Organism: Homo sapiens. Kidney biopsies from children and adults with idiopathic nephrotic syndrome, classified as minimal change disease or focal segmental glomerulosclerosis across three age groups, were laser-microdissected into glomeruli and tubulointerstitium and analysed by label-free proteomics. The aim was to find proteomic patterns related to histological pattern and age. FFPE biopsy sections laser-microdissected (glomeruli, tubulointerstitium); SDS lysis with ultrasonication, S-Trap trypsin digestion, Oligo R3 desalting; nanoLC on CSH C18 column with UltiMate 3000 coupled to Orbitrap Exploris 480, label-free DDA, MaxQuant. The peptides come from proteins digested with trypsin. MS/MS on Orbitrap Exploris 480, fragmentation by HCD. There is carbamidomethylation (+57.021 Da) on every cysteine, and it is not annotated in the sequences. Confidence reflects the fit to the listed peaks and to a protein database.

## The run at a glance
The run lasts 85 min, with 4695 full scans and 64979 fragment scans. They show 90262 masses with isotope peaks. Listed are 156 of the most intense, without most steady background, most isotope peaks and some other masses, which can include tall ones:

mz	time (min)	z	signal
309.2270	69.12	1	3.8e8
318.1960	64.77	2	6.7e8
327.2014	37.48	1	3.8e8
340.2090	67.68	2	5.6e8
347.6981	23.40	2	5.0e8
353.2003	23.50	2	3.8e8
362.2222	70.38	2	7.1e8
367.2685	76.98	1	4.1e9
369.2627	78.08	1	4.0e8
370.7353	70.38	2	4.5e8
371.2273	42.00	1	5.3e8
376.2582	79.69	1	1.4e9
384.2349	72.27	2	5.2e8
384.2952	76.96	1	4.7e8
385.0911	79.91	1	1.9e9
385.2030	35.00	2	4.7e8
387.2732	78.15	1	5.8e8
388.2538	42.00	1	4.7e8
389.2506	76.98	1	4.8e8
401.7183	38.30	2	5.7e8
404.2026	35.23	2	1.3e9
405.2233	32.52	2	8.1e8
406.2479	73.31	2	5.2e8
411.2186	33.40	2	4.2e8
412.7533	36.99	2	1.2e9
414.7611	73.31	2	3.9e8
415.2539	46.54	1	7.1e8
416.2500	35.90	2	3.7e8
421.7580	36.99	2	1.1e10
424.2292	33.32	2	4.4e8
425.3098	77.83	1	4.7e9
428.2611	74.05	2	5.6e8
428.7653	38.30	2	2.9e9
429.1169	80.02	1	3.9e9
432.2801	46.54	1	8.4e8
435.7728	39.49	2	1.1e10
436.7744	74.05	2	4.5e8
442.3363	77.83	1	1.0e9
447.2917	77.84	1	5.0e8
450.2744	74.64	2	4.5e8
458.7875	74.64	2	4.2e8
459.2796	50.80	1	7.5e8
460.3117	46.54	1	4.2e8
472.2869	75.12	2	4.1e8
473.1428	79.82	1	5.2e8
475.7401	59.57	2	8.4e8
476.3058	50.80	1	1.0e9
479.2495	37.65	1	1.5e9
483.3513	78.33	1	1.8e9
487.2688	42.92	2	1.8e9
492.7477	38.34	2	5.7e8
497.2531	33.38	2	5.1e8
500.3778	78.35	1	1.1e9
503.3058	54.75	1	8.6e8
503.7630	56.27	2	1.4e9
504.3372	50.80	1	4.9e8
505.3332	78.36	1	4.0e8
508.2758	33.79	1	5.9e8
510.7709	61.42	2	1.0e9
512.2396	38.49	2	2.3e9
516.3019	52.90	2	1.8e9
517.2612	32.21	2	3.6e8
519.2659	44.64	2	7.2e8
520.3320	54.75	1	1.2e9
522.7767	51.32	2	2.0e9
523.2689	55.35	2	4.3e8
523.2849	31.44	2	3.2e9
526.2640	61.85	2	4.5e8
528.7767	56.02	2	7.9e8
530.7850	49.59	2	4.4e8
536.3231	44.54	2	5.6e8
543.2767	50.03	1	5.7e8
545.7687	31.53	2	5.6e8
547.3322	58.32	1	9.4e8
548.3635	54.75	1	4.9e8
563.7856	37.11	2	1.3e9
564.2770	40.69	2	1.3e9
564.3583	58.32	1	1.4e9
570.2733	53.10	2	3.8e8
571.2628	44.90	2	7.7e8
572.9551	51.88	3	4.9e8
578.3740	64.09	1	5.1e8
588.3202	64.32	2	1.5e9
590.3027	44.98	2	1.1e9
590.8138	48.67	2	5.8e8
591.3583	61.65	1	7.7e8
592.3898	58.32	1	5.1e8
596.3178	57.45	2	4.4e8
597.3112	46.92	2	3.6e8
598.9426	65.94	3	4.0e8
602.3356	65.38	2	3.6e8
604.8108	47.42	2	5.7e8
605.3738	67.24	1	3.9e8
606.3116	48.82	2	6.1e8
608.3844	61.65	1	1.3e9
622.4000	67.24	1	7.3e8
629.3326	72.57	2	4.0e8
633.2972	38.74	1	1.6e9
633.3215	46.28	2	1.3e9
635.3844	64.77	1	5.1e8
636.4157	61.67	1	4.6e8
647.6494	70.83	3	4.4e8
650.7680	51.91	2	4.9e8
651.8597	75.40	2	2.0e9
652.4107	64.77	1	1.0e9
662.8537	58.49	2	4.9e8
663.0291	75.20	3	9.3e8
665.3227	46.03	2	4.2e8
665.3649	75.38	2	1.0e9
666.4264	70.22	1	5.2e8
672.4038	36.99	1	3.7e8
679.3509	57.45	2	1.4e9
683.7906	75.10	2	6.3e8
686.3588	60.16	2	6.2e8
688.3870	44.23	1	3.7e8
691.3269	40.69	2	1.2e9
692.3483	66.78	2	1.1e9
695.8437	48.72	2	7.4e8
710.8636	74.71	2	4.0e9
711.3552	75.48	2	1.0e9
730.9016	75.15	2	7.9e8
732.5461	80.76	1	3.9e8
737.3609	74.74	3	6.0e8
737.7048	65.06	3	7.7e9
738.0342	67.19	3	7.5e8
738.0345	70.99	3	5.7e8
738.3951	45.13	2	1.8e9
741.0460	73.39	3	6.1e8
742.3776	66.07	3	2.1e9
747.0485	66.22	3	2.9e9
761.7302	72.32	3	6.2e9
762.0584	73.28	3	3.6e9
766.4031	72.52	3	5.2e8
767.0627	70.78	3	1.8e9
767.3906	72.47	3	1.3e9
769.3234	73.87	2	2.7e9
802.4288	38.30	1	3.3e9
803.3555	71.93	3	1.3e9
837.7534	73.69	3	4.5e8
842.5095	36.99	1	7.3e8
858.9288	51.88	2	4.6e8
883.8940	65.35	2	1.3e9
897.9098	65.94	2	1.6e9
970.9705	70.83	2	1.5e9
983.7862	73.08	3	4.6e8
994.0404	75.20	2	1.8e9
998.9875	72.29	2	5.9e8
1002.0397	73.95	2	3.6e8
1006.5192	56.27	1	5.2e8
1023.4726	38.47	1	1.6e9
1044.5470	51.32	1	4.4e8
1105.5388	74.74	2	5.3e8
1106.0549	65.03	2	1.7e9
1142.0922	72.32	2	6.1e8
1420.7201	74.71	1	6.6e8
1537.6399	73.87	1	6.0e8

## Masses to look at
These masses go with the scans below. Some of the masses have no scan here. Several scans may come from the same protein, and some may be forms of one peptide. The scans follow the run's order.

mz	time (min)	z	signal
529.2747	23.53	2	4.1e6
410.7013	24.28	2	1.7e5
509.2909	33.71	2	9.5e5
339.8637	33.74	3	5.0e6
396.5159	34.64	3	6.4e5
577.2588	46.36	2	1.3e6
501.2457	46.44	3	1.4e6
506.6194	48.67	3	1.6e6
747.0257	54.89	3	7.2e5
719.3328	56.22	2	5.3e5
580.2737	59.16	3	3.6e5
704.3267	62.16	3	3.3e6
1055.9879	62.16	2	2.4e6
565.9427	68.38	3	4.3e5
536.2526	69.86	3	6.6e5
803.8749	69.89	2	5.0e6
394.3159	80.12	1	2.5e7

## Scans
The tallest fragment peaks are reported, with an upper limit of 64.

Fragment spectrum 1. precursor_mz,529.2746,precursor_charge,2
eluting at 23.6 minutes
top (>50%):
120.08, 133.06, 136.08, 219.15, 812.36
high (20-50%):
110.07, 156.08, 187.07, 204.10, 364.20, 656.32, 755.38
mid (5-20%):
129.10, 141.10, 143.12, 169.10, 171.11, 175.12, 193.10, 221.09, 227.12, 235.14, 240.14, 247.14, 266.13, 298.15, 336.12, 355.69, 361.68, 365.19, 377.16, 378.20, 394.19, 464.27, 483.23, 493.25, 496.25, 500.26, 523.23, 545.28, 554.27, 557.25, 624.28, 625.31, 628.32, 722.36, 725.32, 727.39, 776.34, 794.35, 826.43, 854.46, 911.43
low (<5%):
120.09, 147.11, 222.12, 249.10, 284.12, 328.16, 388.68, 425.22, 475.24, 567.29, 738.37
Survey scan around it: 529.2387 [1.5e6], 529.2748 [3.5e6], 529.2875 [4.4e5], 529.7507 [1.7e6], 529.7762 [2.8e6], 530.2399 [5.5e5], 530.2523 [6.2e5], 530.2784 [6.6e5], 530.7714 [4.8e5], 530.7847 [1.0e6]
Best match: VYQHQVVAN (strong)
Protein: Serine hydroxymethyltransferase, cytosolic (SHMT1, P34896)
Matched peaks: {"imm(H)": 110.07, "y1": 133.06, "imm(Y)": 136.08, "y2-17": 187.07, "y2": 204.10, "a2": 235.14, "internal-HQV": 365.19, "b6^2": 378.20, "internal-QHQ": 394.19, "internal-HQVV": 464.27, "internal-QHQV": 493.25, "internal-YQHQ": 557.25, "a5": 628.32, "b5": 656.32, "a6": 727.39, "b6-17": 738.37, "b6": 755.38, "b7": 854.46}

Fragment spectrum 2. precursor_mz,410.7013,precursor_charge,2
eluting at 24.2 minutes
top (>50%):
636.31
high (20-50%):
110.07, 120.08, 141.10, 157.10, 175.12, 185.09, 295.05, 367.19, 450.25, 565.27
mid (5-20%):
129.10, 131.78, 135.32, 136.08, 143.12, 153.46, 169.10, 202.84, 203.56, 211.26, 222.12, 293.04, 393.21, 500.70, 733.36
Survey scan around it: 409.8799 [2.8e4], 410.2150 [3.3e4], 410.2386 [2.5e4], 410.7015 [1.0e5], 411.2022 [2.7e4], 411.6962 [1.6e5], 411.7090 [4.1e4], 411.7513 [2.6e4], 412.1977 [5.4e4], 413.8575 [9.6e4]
Best match: SPADFQR (very strong)
Protein: Phosphoenolpyruvate carboxykinase [GTP], mitochondrial (PCK2, Q16822)
Matched peaks: {"imm(F)": 120.08, "internal-PA-28": 141.10, "a2": 157.10, "internal-PA": 169.10, "y1": 175.12, "b2": 185.09, "y6^2": 367.19, "y3": 450.25, "y4": 565.27, "y5": 636.31, "y6": 733.36}

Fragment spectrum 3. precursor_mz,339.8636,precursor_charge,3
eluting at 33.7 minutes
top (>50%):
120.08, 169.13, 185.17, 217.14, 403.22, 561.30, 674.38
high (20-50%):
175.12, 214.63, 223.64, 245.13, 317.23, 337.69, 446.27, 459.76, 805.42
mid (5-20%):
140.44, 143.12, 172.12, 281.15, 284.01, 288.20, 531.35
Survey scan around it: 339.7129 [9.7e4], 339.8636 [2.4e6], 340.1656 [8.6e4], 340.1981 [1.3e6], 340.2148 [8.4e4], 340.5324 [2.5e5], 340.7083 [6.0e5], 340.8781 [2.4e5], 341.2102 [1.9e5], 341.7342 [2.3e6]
Best match: LVFPDLGTR (strong)
Protein: DNA-binding protein RFX8 (RFX8, Q6ZV50)
Matched peaks: {"imm(F)": 120.08, "y1": 175.12, "a2": 185.17, "y4-18^2": 214.63, "y4^2": 223.64, "y5^2": 281.15, "y7^2": 403.22, "y4": 446.27, "y5": 561.30, "y7": 805.42}

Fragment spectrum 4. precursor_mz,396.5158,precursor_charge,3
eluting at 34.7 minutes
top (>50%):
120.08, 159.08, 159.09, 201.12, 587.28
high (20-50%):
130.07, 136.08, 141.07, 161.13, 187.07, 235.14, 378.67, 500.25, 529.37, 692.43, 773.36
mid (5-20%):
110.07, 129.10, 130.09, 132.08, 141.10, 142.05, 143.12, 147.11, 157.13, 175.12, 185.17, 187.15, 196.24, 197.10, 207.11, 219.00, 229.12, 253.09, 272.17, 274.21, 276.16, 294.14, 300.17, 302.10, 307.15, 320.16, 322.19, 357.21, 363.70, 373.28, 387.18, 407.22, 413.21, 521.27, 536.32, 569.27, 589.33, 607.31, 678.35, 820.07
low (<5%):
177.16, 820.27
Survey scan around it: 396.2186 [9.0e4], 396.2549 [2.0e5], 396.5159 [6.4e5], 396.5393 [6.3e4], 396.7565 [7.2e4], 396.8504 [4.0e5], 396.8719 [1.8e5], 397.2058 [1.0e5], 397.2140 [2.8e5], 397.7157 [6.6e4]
Best match: not identified

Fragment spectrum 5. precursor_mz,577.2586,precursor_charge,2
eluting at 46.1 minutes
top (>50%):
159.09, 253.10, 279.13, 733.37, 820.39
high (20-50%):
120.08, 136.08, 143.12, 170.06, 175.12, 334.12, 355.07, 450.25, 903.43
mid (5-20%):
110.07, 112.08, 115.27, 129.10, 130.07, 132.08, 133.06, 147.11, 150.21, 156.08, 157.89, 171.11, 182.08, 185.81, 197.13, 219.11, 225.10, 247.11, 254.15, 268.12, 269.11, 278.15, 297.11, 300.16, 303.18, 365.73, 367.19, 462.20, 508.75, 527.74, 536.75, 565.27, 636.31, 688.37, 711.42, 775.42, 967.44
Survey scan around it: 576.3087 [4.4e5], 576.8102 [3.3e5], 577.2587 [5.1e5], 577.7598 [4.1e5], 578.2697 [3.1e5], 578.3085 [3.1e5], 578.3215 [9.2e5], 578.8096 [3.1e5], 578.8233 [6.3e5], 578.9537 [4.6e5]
Relative to scan 2, the neutral mass is about 333.11 Da heavier. The peaks in common include that scan's y1, y3, y4, y5, y6 and y6^2.
Best match: WM(ox)SPADFQR (very strong)
Protein: Phosphoenolpyruvate carboxykinase [GTP], mitochondrial (PCK2, Q16822)
Matched peaks: {"imm(F)": 120.08, "imm(W)": 159.09, "y1": 175.12, "y2": 303.18, "b2": 334.12, "y6^2": 367.19, "y3": 450.25, "internal-ADFQ": 462.20, "y4": 565.27, "y5": 636.31, "y6": 733.37, "y7": 820.39, "y8-64": 903.43, "y8": 967.44}

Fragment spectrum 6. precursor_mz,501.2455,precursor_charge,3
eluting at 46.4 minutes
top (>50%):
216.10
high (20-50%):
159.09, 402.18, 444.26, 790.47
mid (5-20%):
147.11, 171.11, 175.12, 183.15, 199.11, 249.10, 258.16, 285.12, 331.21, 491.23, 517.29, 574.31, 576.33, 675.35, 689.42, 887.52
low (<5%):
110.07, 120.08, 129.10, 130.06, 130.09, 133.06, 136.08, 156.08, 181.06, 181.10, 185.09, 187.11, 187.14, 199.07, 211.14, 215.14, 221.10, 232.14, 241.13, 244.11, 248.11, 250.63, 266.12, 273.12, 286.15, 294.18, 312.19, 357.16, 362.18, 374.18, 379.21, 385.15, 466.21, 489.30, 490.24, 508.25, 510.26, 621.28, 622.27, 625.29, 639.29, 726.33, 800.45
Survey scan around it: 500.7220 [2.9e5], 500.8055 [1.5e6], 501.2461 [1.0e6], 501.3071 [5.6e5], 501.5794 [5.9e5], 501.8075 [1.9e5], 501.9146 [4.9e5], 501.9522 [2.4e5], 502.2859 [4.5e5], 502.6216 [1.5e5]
Best match: QHIEMSTTGWVGR (very strong)
Protein: Dipeptidyl peptidase 4 (DPP4, P27487)
Matched peaks: {"imm(H)": 110.07, "imm(W)": 159.09, "y1": 175.12, "y2": 232.14, "b2-18": 248.11, "b2-17": 249.10, "y4-17^2": 250.63, "b2": 266.12, "y3": 331.21, "b3-17": 362.18, "internal-IEM": 374.18, "b3": 379.21, "b4-18": 490.24, "b4-17": 491.23, "b4": 508.25, "y4": 517.29, "y5": 574.31, "b5-18": 621.28, "b5-17": 622.27, "b5": 639.29, "y6": 675.35, "b6": 726.33}

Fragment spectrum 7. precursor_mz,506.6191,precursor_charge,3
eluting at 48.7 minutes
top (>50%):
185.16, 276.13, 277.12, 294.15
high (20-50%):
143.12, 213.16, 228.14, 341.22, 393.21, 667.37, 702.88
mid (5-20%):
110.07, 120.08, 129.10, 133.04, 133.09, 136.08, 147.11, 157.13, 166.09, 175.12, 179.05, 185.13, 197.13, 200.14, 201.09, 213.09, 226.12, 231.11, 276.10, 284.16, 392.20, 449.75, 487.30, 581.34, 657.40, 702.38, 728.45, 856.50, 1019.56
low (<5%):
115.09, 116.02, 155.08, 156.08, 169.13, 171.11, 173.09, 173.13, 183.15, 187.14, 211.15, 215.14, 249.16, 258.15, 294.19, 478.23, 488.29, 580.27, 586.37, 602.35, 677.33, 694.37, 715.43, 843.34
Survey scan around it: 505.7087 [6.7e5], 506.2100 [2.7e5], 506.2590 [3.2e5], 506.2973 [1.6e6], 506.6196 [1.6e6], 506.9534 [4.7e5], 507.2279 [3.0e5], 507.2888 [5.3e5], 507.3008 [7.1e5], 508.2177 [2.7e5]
Best match: LAGDK(me)YQAAVQALR (strong); or LAGD(me)KYQAAVQALR (very weak)
Same sequence; the site is what is uncertain.
Protein: Serine hydroxymethyltransferase, cytosolic (SHMT1, P34896)
Matched peaks (top candidate): {"imm(Y)": 136.08, "a2": 157.13, "y1": 175.12, "b2": 185.13, "y4": 487.30, "y10^2": 581.34, "y5": 586.37, "y6": 657.40, "y12^2": 667.37, "y13-17^2": 694.37, "y13^2": 702.88, "y7": 728.45, "y8": 856.50, "y9": 1019.56}

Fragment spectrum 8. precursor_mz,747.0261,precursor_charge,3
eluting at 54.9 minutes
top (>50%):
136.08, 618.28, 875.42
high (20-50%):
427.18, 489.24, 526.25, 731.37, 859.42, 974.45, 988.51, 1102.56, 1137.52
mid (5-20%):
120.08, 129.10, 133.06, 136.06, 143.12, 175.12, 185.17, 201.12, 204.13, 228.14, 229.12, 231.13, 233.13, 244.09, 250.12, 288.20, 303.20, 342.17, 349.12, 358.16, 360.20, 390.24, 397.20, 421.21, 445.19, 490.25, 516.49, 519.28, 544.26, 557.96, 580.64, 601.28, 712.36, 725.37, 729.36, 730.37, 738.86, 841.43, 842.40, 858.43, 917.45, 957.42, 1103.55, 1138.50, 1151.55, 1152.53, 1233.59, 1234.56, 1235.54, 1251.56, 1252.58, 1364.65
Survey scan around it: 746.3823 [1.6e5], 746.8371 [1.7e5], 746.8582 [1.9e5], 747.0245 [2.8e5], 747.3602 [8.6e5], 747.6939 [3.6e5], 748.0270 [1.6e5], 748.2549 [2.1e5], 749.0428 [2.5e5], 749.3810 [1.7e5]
Best match: KVNPDTGYINYDQLEENAR (very strong)
Protein: Serine hydroxymethyltransferase, cytosolic (SHMT1, P34896)
Matched peaks: {"imm(Y)": 136.08, "y1": 175.12, "internal-IN": 228.14, "internal-DQ": 244.09, "y3": 360.20, "y7-18^2": 421.21, "y4": 489.24, "y5": 618.28, "b7": 712.36, "y6": 731.37, "y7-18": 841.43, "y7-17": 842.40, "y7": 859.42, "b8": 875.42, "y8-17": 957.42, "y8": 974.45, "b9": 988.51, "b10": 1102.56, "y9": 1137.52, "y10": 1251.56, "y11": 1364.65}

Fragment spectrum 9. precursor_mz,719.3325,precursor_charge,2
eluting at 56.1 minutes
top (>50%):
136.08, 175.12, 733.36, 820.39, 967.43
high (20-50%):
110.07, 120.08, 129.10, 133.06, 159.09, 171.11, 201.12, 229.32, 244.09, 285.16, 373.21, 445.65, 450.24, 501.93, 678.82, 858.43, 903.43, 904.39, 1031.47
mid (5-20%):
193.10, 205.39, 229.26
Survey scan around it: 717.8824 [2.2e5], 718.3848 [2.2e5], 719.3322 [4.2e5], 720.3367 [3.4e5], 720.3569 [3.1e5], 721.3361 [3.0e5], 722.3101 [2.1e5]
Against scan 5, this peptide measures about 284.15 Da heavier. Shared peaks include scan 5's y1, y3, y6, y7 and y8.
Best match: LGNWM(ox)SPADFQR (very strong)
Protein: Phosphoenolpyruvate carboxykinase [GTP], mitochondrial (PCK2, Q16822)
Matched peaks: {"imm(F)": 120.08, "imm(W)": 159.09, "b2": 171.11, "y1": 175.12, "b3": 285.16, "y3": 450.24, "y6": 733.36, "y7": 820.39, "y8-64": 903.43, "y8": 967.43}

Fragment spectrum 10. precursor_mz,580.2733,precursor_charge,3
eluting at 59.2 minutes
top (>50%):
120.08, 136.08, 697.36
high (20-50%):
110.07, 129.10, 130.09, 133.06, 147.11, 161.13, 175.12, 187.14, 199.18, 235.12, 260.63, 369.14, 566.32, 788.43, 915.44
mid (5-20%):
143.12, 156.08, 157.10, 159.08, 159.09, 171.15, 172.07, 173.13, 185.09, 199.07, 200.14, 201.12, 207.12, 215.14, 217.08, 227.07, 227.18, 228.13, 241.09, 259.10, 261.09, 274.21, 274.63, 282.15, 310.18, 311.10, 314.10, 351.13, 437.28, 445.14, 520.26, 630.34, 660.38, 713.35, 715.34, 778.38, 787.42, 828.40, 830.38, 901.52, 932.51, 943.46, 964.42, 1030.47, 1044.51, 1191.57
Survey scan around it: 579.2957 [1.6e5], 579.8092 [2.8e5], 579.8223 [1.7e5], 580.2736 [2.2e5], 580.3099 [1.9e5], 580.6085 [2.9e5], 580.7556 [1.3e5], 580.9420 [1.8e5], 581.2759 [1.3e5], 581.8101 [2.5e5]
Best match: PSEPHFTLDGNSFYK (very strong)
Protein: Dipeptidyl peptidase 4 (DPP4, P27487)
Matched peaks: {"imm(H)": 110.07, "imm(F)": 120.08, "y1-18": 129.10, "y1-17": 130.09, "imm(Y)": 136.08, "y1": 147.11, "a2": 157.10, "b2": 185.09, "internal-GNS-18": 241.09, "internal-GNS": 259.10, "b5^2": 274.63, "y2": 310.18, "y6": 715.34, "y8": 943.46, "y10": 1191.57}

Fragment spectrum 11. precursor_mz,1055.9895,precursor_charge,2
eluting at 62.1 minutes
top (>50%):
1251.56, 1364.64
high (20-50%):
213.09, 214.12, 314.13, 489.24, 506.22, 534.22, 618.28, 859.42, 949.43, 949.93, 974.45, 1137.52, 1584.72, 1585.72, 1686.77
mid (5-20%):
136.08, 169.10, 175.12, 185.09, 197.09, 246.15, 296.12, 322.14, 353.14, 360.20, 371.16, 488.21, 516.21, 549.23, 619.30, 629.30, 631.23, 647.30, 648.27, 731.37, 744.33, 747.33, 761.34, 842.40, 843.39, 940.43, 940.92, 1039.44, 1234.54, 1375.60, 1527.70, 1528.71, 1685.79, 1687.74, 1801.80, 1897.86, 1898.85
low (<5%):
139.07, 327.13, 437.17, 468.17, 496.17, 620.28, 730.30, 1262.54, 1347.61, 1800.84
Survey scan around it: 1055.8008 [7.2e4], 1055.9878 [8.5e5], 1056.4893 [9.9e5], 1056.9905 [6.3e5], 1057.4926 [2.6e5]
Against scan 8, the neutral mass is about 128.09 Da lighter. Shared peaks include that scan's y1, y3, y4, y5, y6, y7, y10 and y11. Shifted by that mass: that scan's b8 to 747.33 (b7 here), b10 to 974.45 (b9 here).
Best match: VNPDTGYINYDQLEENAR (very strong)
Protein: Serine hydroxymethyltransferase, cytosolic (SHMT1, P34896)
Matched peaks: {"imm(Y)": 136.08, "y1": 175.12, "internal-PD-28": 185.09, "b2-17": 197.09, "internal-PD": 213.09, "b2": 214.12, "y2": 246.15, "internal-PDT-18": 296.12, "internal-PDT": 314.13, "internal-TGY": 322.14, "internal-NPD": 327.13, "y3": 360.20, "internal-PDTG": 371.16, "internal-DTGY": 437.17, "y4": 489.24, "internal-INYD": 506.22, "internal-PDTGY": 534.22, "y5": 618.28, "internal-PDTGYI": 647.30, "b7-17": 730.30, "y6": 731.37, "b7": 747.33, "b8-18": 842.40, "y14^2": 843.39, "y7": 859.42, "y16-18^2": 940.43, "y16-17^2": 940.92, "y16^2": 949.43, "y16^2+i": 949.93, "b9": 974.45, "b10": 1137.52, "b11-18": 1234.54, "y10": 1251.56, "y11-17": 1347.61, "y11": 1364.64, "y12": 1527.70, "y12+i": 1528.71, "y13": 1584.72, "y13+i": 1585.72, "y14": 1685.79, "y16": 1897.86, "y16+i": 1898.85}

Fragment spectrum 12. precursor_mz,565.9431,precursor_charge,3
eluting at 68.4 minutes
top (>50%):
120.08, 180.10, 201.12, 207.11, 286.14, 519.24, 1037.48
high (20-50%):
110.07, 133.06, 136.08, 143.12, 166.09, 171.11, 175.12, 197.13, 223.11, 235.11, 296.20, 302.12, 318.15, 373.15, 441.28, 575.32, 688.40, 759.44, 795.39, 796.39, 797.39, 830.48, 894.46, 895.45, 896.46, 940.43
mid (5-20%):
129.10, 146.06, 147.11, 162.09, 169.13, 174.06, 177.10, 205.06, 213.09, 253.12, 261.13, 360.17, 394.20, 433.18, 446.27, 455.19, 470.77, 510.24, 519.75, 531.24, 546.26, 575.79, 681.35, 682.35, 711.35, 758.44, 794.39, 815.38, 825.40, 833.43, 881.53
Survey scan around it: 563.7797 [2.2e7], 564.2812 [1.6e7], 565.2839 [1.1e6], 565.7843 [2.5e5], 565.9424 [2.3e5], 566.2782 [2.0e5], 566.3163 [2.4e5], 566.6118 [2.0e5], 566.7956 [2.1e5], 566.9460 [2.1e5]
Best match: IM(ox)GLDLPDGGHLTHGF (very strong)
Protein: Serine hydroxymethyltransferase, cytosolic (SHMT1, P34896)
Matched peaks: {"imm(H)": 110.07, "imm(F)": 120.08, "y1": 166.09, "b2-64": 197.13, "y2": 223.11, "b2": 261.13, "internal-GLD": 286.14, "b3": 318.15, "y3": 360.17, "internal-M(ox)GLD": 433.18, "y10-18^2": 510.24, "y10^2": 519.24, "b5": 546.26, "y11^2": 575.79, "y6": 711.35, "y8": 825.40, "y9": 940.43, "y10": 1037.48}

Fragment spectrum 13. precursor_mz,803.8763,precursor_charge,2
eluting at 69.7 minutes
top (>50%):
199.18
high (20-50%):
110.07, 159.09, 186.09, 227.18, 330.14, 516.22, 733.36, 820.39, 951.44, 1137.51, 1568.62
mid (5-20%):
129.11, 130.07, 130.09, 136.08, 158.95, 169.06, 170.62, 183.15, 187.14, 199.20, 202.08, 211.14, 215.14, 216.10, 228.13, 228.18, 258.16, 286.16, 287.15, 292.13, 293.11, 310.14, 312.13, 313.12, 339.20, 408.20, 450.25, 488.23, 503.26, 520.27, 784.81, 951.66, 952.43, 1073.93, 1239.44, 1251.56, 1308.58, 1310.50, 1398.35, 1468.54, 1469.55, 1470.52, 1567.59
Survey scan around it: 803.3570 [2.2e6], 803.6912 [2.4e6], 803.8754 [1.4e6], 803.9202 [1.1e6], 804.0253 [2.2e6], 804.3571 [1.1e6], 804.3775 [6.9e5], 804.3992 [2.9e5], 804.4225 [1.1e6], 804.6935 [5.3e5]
Compared with scan 9, the neutral mass is about 169.09 Da heavier. The peaks in common include scan 9's y3, y6 and y7.
Best match: GQLGNWMSPADFQR (very strong)
Protein: Phosphoenolpyruvate carboxykinase [GTP], mitochondrial (PCK2, Q16822)
Matched peaks: {"imm(R)": 129.11, "imm(W)": 159.09, "b2-17": 169.06, "b2": 186.09, "y2-17": 286.16, "y3": 450.25, "y6": 733.36, "y7": 820.39, "y8": 951.44, "y9": 1137.51, "y10": 1251.56, "y11": 1308.58}

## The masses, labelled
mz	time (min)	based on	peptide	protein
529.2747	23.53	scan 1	VYQHQVVAN	SHMT1
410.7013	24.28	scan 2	SPADFQR	PCK2
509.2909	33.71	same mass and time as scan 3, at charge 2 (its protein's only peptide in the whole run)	LVFPDLGTR	RFX8 (rests on one peptide)
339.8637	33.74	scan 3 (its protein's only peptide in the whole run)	LVFPDLGTR	RFX8 (rests on one peptide)
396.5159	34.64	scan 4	not assigned	-
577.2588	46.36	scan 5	WM(ox)SPADFQR	PCK2
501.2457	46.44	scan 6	QHIEMSTTGWVGR	DPP4
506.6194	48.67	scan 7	LAGDK(me)YQAAVQALR (site uncertain)	SHMT1
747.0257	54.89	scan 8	KVNPDTGYINYDQLEENAR	SHMT1
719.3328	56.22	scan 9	LGNWM(ox)SPADFQR	PCK2
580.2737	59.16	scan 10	PSEPHFTLDGNSFYK	DPP4
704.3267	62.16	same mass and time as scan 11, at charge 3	VNPDTGYINYDQLEENAR	SHMT1
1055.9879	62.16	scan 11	VNPDTGYINYDQLEENAR	SHMT1
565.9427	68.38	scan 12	IM(ox)GLDLPDGGHLTHGF	SHMT1
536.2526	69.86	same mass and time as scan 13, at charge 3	GQLGNWMSPADFQR	PCK2
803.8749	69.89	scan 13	GQLGNWMSPADFQR	PCK2
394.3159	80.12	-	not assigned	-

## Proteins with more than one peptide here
- Scans 1, 7, 8, 11 and 12: 5 peptides of Serine hydroxymethyltransferase, cytosolic (SHMT1, P34896). These scans cover residues 138-153, 173-191, 326-334 and 452-465 of its 483 residues.
- Scans 2, 5, 9 and 13: 4 peptides of Phosphoenolpyruvate carboxykinase [GTP], mitochondrial (PCK2, Q16822). These scans cover residues 129-142 of its 640 residues.
- Scans 6 and 10: 2 peptides of Dipeptidyl peptidase 4 (DPP4, P27487). These scans cover residues 344-356 and 359-373 of its 766 residues.